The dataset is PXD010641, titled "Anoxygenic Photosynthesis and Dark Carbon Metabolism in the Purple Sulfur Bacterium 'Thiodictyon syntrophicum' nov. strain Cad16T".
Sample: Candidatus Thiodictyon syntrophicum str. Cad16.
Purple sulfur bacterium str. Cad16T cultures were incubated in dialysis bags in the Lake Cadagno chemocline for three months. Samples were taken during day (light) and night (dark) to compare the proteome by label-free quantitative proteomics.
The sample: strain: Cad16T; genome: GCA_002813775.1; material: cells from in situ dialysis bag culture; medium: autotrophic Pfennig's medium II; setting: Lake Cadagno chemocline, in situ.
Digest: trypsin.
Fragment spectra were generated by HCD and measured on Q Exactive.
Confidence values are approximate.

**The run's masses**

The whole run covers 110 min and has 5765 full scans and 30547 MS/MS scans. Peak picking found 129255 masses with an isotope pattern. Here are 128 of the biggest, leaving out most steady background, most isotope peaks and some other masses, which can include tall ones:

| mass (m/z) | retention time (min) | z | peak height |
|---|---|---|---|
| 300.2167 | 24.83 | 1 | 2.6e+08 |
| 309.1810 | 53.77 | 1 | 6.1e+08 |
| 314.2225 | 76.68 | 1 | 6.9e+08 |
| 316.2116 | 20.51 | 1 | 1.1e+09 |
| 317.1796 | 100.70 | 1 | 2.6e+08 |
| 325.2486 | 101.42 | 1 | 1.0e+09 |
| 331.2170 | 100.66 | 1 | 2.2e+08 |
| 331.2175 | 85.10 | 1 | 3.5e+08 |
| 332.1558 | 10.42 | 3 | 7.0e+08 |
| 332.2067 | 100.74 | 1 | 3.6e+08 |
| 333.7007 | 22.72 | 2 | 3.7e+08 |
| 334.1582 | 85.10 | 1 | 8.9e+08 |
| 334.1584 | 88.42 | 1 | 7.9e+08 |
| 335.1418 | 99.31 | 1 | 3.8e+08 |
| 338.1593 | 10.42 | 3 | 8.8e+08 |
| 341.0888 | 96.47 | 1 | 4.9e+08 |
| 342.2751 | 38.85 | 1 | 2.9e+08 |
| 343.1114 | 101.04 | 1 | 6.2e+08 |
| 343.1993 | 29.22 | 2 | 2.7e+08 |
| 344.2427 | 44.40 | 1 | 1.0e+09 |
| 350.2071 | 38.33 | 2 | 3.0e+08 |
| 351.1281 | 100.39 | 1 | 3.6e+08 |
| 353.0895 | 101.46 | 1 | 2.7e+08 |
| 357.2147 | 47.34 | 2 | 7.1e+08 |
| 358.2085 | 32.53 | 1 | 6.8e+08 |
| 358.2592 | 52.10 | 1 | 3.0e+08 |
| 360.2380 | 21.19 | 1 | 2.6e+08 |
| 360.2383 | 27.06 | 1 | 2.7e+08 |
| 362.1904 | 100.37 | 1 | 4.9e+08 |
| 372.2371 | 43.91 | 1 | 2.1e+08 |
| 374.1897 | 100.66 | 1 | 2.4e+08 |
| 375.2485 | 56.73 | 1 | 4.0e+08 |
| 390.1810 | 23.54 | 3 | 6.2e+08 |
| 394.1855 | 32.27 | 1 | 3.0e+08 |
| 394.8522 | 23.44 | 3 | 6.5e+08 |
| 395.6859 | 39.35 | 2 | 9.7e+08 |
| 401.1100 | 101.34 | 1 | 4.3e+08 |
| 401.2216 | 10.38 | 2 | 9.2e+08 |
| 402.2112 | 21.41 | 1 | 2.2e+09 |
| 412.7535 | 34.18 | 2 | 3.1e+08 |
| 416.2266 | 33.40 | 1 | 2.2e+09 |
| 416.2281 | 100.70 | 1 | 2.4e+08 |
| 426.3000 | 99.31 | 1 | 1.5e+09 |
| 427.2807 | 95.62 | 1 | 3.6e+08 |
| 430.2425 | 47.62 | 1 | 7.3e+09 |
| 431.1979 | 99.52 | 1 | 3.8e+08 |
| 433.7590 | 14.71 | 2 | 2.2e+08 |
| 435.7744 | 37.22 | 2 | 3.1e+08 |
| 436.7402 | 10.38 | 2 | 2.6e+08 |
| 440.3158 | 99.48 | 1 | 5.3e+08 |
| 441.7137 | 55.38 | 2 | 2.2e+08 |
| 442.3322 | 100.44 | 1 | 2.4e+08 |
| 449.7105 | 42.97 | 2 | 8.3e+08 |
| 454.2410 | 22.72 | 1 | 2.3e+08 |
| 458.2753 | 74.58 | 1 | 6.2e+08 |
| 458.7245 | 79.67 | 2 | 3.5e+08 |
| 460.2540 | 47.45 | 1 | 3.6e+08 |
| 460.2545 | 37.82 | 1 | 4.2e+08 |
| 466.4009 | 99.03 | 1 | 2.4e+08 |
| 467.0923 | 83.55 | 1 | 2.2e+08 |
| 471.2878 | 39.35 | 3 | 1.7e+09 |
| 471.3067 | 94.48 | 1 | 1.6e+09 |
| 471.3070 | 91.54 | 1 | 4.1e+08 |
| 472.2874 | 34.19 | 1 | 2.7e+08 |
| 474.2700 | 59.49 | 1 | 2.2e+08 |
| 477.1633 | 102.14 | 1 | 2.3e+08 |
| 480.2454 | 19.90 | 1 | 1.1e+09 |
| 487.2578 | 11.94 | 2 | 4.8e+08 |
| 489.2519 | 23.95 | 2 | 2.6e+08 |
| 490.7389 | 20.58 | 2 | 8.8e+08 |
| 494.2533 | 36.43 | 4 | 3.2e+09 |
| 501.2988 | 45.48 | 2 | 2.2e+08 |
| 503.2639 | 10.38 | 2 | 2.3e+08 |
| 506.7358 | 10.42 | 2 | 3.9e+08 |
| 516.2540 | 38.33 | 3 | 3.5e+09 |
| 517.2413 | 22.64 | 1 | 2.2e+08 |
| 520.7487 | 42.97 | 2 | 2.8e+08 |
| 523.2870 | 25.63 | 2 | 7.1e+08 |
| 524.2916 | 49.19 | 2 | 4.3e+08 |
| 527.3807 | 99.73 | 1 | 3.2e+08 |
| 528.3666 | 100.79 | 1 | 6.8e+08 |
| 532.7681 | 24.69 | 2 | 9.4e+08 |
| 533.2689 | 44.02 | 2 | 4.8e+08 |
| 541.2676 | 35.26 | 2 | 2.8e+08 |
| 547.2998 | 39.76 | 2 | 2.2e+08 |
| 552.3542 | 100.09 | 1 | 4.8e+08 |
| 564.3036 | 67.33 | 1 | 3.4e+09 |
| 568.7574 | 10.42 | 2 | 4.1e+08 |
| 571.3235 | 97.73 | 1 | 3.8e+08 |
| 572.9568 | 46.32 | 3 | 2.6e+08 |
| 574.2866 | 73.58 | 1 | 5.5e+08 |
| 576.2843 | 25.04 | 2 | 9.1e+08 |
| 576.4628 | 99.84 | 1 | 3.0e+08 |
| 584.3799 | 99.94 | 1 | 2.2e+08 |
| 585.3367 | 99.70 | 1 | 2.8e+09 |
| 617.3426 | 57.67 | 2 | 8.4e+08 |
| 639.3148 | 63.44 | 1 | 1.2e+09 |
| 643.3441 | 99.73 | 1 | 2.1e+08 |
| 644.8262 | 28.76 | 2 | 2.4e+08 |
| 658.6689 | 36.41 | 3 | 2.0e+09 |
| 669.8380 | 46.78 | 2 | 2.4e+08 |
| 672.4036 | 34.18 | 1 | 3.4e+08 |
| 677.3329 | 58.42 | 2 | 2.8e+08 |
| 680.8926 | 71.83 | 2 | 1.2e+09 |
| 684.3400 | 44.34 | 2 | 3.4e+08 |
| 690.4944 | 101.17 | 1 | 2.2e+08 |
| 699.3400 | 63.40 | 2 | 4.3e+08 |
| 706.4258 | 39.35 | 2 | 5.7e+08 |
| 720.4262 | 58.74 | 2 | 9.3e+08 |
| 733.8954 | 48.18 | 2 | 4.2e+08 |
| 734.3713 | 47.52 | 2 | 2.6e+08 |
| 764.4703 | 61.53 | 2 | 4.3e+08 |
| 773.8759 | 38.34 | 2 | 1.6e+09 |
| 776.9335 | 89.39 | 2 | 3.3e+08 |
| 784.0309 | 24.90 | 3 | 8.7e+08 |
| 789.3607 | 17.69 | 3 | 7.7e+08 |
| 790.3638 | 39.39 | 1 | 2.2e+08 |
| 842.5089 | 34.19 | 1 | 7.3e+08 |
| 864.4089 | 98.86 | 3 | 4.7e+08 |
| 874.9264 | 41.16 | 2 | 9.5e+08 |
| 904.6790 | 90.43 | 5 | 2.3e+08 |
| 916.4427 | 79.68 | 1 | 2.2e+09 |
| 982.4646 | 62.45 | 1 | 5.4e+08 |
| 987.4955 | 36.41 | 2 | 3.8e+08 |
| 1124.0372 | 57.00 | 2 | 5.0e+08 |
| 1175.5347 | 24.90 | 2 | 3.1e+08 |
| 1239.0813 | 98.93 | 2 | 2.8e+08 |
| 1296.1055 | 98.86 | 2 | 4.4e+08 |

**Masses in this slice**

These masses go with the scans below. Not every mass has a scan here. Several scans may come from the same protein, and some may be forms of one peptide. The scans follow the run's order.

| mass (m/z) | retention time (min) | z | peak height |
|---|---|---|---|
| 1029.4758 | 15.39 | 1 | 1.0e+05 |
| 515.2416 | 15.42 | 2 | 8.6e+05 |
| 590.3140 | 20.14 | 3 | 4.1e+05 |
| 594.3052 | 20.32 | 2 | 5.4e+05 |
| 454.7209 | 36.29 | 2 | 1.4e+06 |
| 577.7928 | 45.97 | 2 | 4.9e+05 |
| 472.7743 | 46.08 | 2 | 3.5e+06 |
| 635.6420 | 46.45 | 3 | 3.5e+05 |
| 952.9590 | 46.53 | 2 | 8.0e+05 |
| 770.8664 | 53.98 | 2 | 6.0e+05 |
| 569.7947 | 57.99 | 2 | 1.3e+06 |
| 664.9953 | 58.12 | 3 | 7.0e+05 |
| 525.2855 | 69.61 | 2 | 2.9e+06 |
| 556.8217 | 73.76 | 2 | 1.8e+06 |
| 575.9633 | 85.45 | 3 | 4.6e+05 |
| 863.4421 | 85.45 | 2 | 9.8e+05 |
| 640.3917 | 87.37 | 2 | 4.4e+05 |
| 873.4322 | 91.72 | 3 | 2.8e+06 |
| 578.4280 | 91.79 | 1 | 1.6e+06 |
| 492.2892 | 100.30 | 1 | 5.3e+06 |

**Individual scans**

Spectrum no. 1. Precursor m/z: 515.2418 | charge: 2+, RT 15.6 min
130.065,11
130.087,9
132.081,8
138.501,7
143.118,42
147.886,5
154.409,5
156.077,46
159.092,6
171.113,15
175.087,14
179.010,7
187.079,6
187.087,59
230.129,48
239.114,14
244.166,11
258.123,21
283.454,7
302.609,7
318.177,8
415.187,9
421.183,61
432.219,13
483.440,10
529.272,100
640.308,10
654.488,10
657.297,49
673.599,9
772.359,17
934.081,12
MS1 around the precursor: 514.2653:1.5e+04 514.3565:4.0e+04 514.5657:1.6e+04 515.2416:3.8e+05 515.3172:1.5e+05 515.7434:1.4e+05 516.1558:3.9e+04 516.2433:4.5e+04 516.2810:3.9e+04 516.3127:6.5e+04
Peaks accounted for:
318.177,y3 +GNK
432.219,y5 +GG
529.272,y6 +P
772.359,y8 +NE
258.123,b2 +AW
130.087,y1-NH3
640.308,y7-H2O
230.129,a2
159.092,W immonium
Proposed peptide: AWNEPGGGNK
P(correct): 90%
Competing matches: none found
From: Protein HflK (THSYN_15670, A0A2K8U9L2, Candidatus Thiodictyon)

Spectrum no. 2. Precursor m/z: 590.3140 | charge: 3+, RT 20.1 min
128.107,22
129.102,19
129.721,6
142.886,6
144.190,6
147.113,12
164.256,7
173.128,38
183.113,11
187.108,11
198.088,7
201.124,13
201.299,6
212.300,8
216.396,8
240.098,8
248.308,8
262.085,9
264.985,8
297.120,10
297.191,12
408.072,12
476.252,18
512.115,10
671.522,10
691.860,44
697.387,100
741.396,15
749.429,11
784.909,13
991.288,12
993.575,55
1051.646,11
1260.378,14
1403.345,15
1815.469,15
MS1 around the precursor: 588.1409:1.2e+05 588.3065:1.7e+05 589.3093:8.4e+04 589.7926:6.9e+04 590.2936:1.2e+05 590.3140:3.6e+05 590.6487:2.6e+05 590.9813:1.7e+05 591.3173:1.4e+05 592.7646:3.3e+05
Peaks accounted for:
147.113,y1 +K
697.387,y6
993.575,y9 +PAK
691.860,y12 2+ +NM[+15.9949]Q
741.396,y13 2+ +V
784.909,y14 2+ +S
201.124,b2 +VT
129.102,y1-H2O
183.113,b2-H2O
173.128,a2
187.108,SV internal
262.085,NM[+15.9949] internal
297.191,PAK internal
Proposed peptide: VTSVNM[+15.9949]QPAKPPEQVK
P(correct): 90%
Competing matches: none found
From: Protein HflK (THSYN_15670, A0A2K8U9L2, Candidatus Thiodictyon)

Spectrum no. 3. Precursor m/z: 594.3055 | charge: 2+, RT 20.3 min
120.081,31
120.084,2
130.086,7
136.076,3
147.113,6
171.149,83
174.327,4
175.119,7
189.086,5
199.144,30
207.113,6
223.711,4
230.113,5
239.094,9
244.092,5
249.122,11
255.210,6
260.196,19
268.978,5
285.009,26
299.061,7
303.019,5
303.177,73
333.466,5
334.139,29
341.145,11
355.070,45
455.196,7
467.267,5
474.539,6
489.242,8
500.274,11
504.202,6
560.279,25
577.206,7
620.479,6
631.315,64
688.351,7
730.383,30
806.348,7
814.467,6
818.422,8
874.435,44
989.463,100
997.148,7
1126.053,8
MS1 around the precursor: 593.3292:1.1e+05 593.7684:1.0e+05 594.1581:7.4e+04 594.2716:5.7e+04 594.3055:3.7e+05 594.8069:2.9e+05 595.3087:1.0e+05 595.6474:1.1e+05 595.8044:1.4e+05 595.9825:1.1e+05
Peaks accounted for:
175.119,y1 +R
303.177,y2 +Q
489.242,y4 +AD
560.279,y5 +A
631.315,y6 +A
730.383,y7 +V
874.435,y9 +GS
989.463,y10 +D
199.144,b2 +VV
171.149,a2
244.092,DQ internal
Proposed peptide: VVDGSVAAADQR
P(correct): 99%
Competing matches: none found
From: GAF domain-containing protein (THSYN_26680, A0A2K8UF53, Candidatus Thiodictyon)

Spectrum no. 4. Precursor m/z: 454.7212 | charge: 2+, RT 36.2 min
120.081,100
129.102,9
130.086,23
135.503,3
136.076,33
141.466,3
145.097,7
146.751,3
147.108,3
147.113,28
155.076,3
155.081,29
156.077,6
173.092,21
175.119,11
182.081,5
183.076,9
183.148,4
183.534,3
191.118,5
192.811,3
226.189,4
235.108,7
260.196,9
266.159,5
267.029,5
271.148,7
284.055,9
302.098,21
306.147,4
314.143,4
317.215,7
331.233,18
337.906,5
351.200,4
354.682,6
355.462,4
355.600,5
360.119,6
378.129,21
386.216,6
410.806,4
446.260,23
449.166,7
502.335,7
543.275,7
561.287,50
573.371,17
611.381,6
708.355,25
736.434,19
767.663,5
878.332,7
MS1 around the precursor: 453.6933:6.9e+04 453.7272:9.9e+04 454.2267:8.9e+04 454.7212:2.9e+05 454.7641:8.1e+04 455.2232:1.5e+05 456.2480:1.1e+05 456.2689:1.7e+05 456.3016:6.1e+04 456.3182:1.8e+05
Peaks accounted for:
147.113,y1 +K
260.196,y2 +I
331.233,y3 +A
446.260,y4 +D
561.287,y5 +D
708.355,y6 +F
354.682,y6 2+
129.102,y1-H2O
130.086,y1-NH3
543.275,y5-H2O
183.076,b2-H2O
173.092,a2
302.098,DDA internal
378.129,FDD internal
449.166,AFDD internal
120.081,F immonium
Proposed peptide: EAFDDAIK
P(correct): 98%
Competing matches: none found
From: Protein HflK (THSYN_15670, A0A2K8U9L2, Candidatus Thiodictyon)

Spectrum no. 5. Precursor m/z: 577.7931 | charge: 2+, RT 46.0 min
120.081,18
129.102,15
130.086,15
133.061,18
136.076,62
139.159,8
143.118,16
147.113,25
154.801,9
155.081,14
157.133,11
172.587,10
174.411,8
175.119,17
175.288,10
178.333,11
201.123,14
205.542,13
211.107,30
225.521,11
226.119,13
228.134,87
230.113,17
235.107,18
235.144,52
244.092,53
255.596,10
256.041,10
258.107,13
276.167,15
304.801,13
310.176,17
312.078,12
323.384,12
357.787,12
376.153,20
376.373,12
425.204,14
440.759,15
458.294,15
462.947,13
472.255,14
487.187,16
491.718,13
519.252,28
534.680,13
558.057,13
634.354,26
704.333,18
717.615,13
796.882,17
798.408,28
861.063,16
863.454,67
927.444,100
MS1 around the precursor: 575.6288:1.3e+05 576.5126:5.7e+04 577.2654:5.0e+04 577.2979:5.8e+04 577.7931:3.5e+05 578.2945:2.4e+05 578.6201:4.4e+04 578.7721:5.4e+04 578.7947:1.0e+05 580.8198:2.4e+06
Peaks accounted for:
147.113,y1 +K
310.176,y2 +Y
798.408,y6
927.444,y7 +E
228.134,b2 +VQ
129.102,y1-H2O
130.086,y1-NH3
863.454,y7-CH4SO
519.252,y8-H2O 2+
211.107,b2-NH3
376.153,LM[+15.9949]D internal
136.076,Y immonium
Proposed peptide: VQELM[+15.9949]DLYK
P(correct): 95%
Competing matches: none found
From: Protein HflK (THSYN_15670, A0A2K8U9L2, Candidatus Thiodictyon)

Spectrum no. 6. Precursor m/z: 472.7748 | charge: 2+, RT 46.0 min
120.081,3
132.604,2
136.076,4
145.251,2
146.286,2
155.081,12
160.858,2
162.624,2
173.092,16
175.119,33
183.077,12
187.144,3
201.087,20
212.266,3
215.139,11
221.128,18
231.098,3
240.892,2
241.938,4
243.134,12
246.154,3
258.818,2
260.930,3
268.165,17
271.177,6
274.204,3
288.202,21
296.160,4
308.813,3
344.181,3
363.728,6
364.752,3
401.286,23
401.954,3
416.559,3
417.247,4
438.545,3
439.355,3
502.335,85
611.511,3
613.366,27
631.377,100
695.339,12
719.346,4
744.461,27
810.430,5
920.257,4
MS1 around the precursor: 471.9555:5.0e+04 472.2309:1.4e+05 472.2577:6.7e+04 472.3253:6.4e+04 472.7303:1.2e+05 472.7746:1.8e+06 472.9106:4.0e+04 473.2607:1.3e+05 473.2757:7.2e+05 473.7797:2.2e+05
Peaks accounted for:
175.119,y1 +R
288.202,y2 +I
401.286,y3 +I
502.335,y4 +T
631.377,y5 +E
744.461,y6 +I
201.087,b2 +EA
271.177,y2-NH3
613.366,y5-H2O
363.728,y6-H2O 2+
183.077,b2-H2O
296.160,b3-H2O
173.092,a2
187.144,TI-CO internal
215.139,TI internal
231.098,ET internal
243.134,IE internal
344.181,IET internal
Proposed peptide: EAIETIIR
P(correct): 99%
Competing matches: none found
From: Protein HflK (THSYN_15670, A0A2K8U9L2, Candidatus Thiodictyon)

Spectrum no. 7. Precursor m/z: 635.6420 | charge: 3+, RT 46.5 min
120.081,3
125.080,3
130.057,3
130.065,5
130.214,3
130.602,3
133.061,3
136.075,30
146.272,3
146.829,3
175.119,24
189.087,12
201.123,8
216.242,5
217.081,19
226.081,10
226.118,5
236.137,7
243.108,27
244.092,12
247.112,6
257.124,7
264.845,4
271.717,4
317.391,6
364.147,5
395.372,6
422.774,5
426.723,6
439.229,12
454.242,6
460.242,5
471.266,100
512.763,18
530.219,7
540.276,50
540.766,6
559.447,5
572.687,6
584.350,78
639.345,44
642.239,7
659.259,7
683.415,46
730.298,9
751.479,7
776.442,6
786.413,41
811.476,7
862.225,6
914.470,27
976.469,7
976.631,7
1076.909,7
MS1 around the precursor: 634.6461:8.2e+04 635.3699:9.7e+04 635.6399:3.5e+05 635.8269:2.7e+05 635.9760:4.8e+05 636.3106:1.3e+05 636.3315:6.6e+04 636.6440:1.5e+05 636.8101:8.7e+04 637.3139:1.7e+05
Peaks accounted for:
175.119,y1 +R
471.266,y4 +PQA
236.137,y4 2+
584.350,y5 +L
683.415,y6 +V
811.476,y7 +Q
217.081,b2 +SE
530.219,b5 +NQA
659.259,b6 +E
730.298,b7 +A
454.242,y4-NH3
642.239,b6-NH3
189.087,a2
226.081,EN-H2O internal
226.118,PQ internal
243.108,NQ internal
244.092,EN internal
364.147,EAY internal
136.075,Y immonium
Proposed peptide: SENQAEAYSNQVLPQAR
P(correct): 99%
Competing matches: none found
From: Protein HflK (THSYN_15670, A0A2K8U9L2, Candidatus Thiodictyon)

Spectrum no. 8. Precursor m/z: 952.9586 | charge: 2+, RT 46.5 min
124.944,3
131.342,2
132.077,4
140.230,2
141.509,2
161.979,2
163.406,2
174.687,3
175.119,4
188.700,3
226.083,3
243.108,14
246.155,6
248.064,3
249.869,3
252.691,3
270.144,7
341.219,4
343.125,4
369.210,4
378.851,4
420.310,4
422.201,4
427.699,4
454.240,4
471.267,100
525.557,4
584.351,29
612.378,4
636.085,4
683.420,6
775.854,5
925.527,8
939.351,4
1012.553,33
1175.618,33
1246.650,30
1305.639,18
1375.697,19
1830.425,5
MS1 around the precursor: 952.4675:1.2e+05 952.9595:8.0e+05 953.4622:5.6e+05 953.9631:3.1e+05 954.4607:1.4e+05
Same neutral mass as scan 7, at another charge and at about the same time. Shared peaks include scan 7's y1, y4, y5 and y6.
Peaks accounted for:
175.119,y1 +R
246.155,y2 +A
471.267,y4 +PQ
584.351,y5 +L
683.420,y6 +V
925.527,y8 +NQ
1012.553,y9 +S
1175.618,y10 +Y
1246.650,y11 +A
1375.697,y12 +E
454.240,y4-NH3
243.108,NQ internal
341.219,QVL internal
Proposed peptide: SENQAEAYSNQVLPQAR
P(correct): 99%
Competing matches: none found
From: Protein HflK (THSYN_15670, A0A2K8U9L2, Candidatus Thiodictyon)

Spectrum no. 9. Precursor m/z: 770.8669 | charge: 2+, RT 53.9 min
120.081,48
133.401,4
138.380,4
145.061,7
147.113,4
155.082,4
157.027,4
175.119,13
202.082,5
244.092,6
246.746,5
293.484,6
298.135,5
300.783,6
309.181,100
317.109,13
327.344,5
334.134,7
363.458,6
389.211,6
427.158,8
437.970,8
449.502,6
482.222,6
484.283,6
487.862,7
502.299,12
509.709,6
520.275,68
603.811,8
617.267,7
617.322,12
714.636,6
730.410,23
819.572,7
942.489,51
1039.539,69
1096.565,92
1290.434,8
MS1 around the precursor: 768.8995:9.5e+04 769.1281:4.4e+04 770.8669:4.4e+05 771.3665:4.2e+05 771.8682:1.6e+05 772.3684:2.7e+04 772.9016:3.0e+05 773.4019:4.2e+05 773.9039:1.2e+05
Peaks accounted for:
175.119,y1 +R
502.299,y4 +EVV
617.322,y5 +D
730.410,y6 +L
942.489,y8 +PD
1039.539,y9 +P
520.275,y9 2+
1096.565,y10 +G
145.061,b2 +SG
202.082,b3 +G
317.109,b4 +D
484.283,y4-H2O
603.811,y11-H2O 2+
427.158,b5-H2O
155.082,GP internal
244.092,DQ internal
Proposed peptide: SGGDQGPPDLDEVVR
P(correct): 99%
Competing matches: none found
From: Protein HflK (THSYN_15670, A0A2K8U9L2, Candidatus Thiodictyon)

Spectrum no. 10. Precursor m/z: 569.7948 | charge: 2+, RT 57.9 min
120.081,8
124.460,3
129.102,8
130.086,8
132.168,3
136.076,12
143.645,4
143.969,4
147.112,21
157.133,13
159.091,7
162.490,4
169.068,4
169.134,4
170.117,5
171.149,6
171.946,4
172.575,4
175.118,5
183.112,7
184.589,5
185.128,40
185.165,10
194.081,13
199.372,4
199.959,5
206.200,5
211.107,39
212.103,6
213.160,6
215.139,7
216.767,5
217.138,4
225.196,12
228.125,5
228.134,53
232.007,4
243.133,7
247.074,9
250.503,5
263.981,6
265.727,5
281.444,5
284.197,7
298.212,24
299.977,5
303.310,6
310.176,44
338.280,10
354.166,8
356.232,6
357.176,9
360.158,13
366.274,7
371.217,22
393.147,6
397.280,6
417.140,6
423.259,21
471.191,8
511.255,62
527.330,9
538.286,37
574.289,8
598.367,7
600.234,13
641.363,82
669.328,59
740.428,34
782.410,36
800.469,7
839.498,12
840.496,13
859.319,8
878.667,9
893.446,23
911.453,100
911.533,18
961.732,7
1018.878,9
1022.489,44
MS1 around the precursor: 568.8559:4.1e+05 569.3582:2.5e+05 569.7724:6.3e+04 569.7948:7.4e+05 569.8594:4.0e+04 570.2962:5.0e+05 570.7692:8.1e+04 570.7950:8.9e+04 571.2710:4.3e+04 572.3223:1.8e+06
Against scan 5, this peptide measures about 16.00 Da lighter. Shared peaks include that scan's b2, y1 and y2. Moved by the same mass: that scan's y6 to 782.410, y7 to 911.453.
Peaks accounted for:
147.112,y1 +K
310.176,y2 +Y
423.259,y3 +L
538.286,y4 +D
669.328,y5 +M
782.410,y6 +L
911.453,y7 +E
228.134,b2 +VQ
357.176,b3 +E
129.102,y1-H2O
130.086,y1-NH3
893.446,y7-H2O
1022.489,y8-NH3
511.255,y8-H2O 2+
211.107,b2-NH3
215.139,EL-CO internal
243.133,EL internal
247.074,MD internal
360.158,LMD internal
136.076,Y immonium
Proposed peptide: VQELMDLYK
P(correct): 99%
Competing matches: none found
From: Protein HflK (THSYN_15670, A0A2K8U9L2, Candidatus Thiodictyon)
Looks chimeric with: LALVVPGSGPVK/2 at m/z 568.86, with b2 185.128, b3 298.212, b4 397.280, y7 641.363, y8 740.428, y9 839.498

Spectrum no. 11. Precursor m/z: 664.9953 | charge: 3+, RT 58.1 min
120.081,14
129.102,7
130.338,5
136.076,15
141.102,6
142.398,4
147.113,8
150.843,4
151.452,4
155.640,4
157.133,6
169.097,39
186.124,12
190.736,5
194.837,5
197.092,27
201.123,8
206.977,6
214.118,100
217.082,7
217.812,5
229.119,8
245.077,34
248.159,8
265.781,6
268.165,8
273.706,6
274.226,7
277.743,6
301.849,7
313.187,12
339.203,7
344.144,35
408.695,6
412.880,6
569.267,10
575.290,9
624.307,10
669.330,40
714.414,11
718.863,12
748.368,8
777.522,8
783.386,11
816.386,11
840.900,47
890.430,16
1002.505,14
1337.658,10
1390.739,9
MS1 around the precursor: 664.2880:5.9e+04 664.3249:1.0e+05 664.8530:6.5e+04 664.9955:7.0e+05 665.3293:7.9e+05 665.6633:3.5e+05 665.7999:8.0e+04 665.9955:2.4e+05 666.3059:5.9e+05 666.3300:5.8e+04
Peaks accounted for:
147.113,y1 +K
248.159,y2 +T
1002.505,y9
575.290,y10 2+ +F
1337.658,y12 +ST
669.330,y12 2+
718.863,y13 2+ +V
783.386,y14 2+ +E
840.900,y15 2+ +D
890.430,y16 2+ +V
214.118,b2 +VN
313.187,b3 +V
129.102,y1-H2O
714.414,y7-CH4SO
197.092,b2-NH3
186.124,a2
201.123,EV-CO internal
217.082,DE-CO internal
229.119,EV internal
245.077,DE internal
344.144,VDE internal
120.081,F immonium
Proposed peptide: VNVDEVSTFSHQAAM[+15.9949]LTK
P(correct): 99%
Competing matches: none found
From: Protein HflK (THSYN_15670, A0A2K8U9L2, Candidatus Thiodictyon)

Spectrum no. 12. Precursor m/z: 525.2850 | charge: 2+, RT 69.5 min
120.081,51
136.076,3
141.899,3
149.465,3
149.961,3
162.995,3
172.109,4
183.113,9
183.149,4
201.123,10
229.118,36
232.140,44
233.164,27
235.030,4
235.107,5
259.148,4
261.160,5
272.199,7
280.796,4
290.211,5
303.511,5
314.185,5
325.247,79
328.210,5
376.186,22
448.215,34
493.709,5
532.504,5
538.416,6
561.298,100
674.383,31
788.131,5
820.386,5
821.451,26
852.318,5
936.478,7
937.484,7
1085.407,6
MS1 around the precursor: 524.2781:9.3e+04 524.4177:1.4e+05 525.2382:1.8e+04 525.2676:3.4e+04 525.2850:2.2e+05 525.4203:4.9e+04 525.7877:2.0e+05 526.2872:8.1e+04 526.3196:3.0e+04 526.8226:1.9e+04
Peaks accounted for:
232.140,y2 +GR
448.215,y4 +TD
561.298,y5 +L
674.383,y6 +I
821.451,y7 +F
936.478,y8 +D
229.118,b2 +LD
376.186,b3 +F
201.123,a2
233.164,FI-CO internal
261.160,FI internal
120.081,F immonium
937.484,y8 M+1
Proposed peptide: LDFILTDGR
P(correct): 99%
Competing matches: none found
From: Protein HflK (THSYN_15670, A0A2K8U9L2, Candidatus Thiodictyon)

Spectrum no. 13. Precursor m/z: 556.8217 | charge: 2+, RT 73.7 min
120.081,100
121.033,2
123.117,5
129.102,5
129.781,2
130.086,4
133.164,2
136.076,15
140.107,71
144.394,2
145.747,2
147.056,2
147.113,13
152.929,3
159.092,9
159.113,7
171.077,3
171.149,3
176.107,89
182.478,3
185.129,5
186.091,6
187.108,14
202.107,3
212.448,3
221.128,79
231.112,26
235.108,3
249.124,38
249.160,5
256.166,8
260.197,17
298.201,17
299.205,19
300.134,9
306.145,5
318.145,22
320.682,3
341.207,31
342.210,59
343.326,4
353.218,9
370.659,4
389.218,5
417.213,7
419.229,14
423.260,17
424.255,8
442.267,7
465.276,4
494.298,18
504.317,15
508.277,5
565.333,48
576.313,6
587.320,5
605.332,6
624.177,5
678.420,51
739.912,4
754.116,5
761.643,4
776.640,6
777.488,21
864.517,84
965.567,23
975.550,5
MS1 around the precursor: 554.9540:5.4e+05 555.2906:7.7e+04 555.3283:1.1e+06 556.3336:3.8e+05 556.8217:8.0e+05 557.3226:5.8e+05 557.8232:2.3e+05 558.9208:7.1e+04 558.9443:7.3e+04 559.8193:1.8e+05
Peaks accounted for:
147.113,y1 +K
260.197,y2 +L
423.260,y3 +Y
494.298,y4 +A
565.333,y5 +A
678.420,y6 +L
777.488,y7 +V
864.517,y8 +S
965.567,y9 +T
249.124,b2 +FT
129.102,y1-H2O
130.086,y1-NH3
424.255,y8-NH3 2+
231.112,b2-H2O
318.145,b3-H2O
417.213,b4-H2O
221.128,a2
159.113,SV-CO internal
185.129,LA internal
187.108,SV internal
235.108,AY internal
256.166,LAA internal
306.145,AAY internal
419.229,LAAY internal
120.081,F immonium
136.076,Y immonium
Proposed peptide: FTSVLAAYLK
P(correct): 99%
Competing matches: none found
From: Protein HflK (THSYN_15670, A0A2K8U9L2, Candidatus Thiodictyon)

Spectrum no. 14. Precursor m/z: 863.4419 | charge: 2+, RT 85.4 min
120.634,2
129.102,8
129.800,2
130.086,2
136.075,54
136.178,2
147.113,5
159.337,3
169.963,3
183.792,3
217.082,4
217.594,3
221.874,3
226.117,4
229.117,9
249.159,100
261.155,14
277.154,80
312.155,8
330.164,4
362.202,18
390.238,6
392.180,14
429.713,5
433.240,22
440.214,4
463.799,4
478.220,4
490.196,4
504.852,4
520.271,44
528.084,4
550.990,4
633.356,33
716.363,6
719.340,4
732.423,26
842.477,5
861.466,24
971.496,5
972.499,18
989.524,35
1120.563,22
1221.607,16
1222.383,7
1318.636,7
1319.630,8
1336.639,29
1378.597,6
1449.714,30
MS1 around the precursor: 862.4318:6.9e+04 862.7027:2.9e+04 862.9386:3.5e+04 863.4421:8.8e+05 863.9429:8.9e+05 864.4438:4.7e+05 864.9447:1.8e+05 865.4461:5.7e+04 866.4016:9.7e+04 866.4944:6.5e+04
Peaks accounted for:
147.113,y1 +K
261.155,y2 +N
362.202,y3 +T
433.240,y4 +A
520.271,y5 +S
633.356,y6 +L
732.423,y7 +V
861.466,y8 +E
989.524,y9 +Q
1120.563,y10 +M
1221.607,y11 +T
1336.639,y12 +D
1449.714,y13 +L
277.154,b2 +LY
390.238,b3 +L
129.102,y1-H2O
130.086,y1-NH3
972.499,y9-NH3
1318.636,y12-H2O
716.363,y13-H2O 2+
719.340,b6-H2O
249.159,a2
217.082,DT internal
229.117,LD internal
312.155,LDT-H2O internal
330.164,LDT internal
392.180,YLD internal
490.196,TMQE internal
136.075,Y immonium
1319.630,y12-H2O M+1
Proposed peptide: LYLDTMQEVLSATNK
P(correct): 99%
Competing matches: none found
From: Protein HflK (THSYN_15670, A0A2K8U9L2, Candidatus Thiodictyon)

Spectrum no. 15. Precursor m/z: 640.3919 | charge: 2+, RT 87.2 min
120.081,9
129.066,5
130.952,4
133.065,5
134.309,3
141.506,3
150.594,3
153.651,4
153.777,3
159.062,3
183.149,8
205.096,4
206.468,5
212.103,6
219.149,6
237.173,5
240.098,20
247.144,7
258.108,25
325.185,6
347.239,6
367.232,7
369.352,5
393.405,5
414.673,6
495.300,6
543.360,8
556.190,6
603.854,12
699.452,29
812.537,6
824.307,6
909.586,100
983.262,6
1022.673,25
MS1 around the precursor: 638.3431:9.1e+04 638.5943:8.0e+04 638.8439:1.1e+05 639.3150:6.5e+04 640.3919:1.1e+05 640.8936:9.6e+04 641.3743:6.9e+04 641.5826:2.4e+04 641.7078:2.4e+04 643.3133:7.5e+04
Peaks accounted for:
543.360,y5
699.452,y7 +GV
812.537,y8 +I
909.586,y9 +P
1022.673,y10 +L
258.108,b2 +EQ
240.098,b2-H2O
367.232,PIGV internal
Proposed peptide: EQLPIGVLAALR
P(correct): 90%
Competing matches: none found
From: GAF domain-containing protein (THSYN_26680, A0A2K8UF53, Candidatus Thiodictyon)

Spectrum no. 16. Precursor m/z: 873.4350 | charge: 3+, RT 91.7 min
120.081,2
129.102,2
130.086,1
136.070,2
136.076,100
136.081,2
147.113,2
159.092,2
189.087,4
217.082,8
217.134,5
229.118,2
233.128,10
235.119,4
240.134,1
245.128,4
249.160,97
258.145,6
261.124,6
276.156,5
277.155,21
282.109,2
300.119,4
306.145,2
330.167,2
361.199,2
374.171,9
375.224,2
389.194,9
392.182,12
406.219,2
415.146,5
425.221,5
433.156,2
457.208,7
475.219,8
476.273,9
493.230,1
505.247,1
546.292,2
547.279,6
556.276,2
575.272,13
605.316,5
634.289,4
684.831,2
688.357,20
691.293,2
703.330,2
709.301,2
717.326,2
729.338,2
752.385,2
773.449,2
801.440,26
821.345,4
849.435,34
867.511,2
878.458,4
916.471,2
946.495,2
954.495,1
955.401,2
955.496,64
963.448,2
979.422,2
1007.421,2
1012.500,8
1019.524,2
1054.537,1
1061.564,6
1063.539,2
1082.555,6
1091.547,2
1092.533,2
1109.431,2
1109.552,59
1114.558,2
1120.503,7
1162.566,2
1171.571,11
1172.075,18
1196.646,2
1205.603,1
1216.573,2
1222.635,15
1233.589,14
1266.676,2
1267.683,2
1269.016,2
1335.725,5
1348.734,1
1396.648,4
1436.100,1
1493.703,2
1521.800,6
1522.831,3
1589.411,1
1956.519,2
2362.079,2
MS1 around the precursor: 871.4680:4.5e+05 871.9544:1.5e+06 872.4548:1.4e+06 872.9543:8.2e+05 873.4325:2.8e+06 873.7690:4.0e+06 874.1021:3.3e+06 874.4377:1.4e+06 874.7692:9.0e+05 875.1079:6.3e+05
Peaks accounted for:
147.113,y1 +K
276.156,y2 +E
375.224,y3 +V
476.273,y4 +T
605.316,y5 +E
752.385,y6 +F
849.435,y7 +P
425.221,y7 2+
1012.500,y8 +Y
1109.552,y9 +P
1222.635,y10 +I
1335.725,y11 +L
1521.800,y12 +W
878.458,y14 2+ +PH
955.496,y16 2+ +PG
1063.539,y18 2+ +TD
1171.571,y20 2+ +DT
277.155,b2 +YL
392.182,b3 +D
493.230,b4 +T
709.301,b6 +TD
1396.648,b12
1172.075,b20 2+
129.102,y1-H2O
130.086,y1-NH3
258.145,y2-H2O
1091.547,y9-H2O
1092.533,y9-NH3
1205.603,y10-NH3
946.495,y16-H2O 2+
1054.537,y18-H2O 2+
1162.566,y20-H2O 2+
374.171,b3-H2O
475.219,b4-H2O
691.293,b6-H2O
249.160,a2
189.087,DT-CO internal
217.082,DT internal
217.134,PF-CO internal
229.118,LD internal
233.128,PY-CO internal
235.119,PH internal
245.128,PF internal
261.124,PY internal
330.167,LDT internal
389.194,PGPH internal
433.156,DTTD internal
505.247,PYPF internal
575.272,PGPHW internal
634.289,PYPFE internal
688.357,PGPHWL internal
703.330,PFETVE internal
120.081,F immonium
136.076,Y immonium
159.092,W immonium
Proposed peptide: YLDTTDPGPHWLIPYPFETVEK
P(correct): 99%
Competing matches: none found
From: Protein HflK (THSYN_15670, A0A2K8U9L2, Candidatus Thiodictyon)

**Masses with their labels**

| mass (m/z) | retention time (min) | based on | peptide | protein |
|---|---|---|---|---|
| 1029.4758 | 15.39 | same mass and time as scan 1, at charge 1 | AWNEPGGGNK | Protein HflK (A0A2K8U9L2) |
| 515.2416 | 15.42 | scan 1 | AWNEPGGGNK | Protein HflK (A0A2K8U9L2) |
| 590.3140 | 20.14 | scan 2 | VTSVNM[+15.9949]QPAKPPEQVK | Protein HflK (A0A2K8U9L2) |
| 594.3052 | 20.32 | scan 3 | VVDGSVAAADQR | GAF domain-containing protein (A0A2K8UF53) |
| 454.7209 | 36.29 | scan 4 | EAFDDAIK | Protein HflK (A0A2K8U9L2) |
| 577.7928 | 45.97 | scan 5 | VQELM[+15.9949]DLYK | Protein HflK (A0A2K8U9L2) |
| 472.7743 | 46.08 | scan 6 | EAIETIIR | Protein HflK (A0A2K8U9L2) |
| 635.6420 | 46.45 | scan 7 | SENQAEAYSNQVLPQAR | Protein HflK (A0A2K8U9L2) |
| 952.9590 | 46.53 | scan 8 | SENQAEAYSNQVLPQAR | Protein HflK (A0A2K8U9L2) |
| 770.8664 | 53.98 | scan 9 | SGGDQGPPDLDEVVR | Protein HflK (A0A2K8U9L2) |
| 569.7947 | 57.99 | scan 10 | VQELMDLYK | Protein HflK (A0A2K8U9L2) |
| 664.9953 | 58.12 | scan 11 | VNVDEVSTFSHQAAM[+15.9949]LTK | Protein HflK (A0A2K8U9L2) |
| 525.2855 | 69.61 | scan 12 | LDFILTDGR | Protein HflK (A0A2K8U9L2) |
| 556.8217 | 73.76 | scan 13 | FTSVLAAYLK | Protein HflK (A0A2K8U9L2) |
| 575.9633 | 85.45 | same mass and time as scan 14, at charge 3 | LYLDTMQEVLSATNK | Protein HflK (A0A2K8U9L2) |
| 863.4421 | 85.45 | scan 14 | LYLDTMQEVLSATNK | Protein HflK (A0A2K8U9L2) |
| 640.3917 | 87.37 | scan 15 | EQLPIGVLAALR | GAF domain-containing protein (A0A2K8UF53) |
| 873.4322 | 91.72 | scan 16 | YLDTTDPGPHWLIPYPFETVEK | Protein HflK (A0A2K8U9L2) |
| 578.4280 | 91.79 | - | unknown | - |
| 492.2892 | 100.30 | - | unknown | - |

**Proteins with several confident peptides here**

- Scans 1, 2, 4, 5, 6, 7, 8, 9, 10, 11, 12, 13, 14 and 16: 12 peptides of Protein HflK (THSYN_15670, A0A2K8U9L2, Candidatus Thiodictyon). These scans cover residues 2-11, 18-32, 104-143, 192-208, 211-219, 224-247, 255-271, 299-308 and 317-331 of its 388 residues.
- Scans 3 and 15: 2 peptides of GAF domain-containing protein (THSYN_26680, A0A2K8UF53, Candidatus Thiodictyon). These scans cover residues 133-144 and 292-303 of its 334 residues.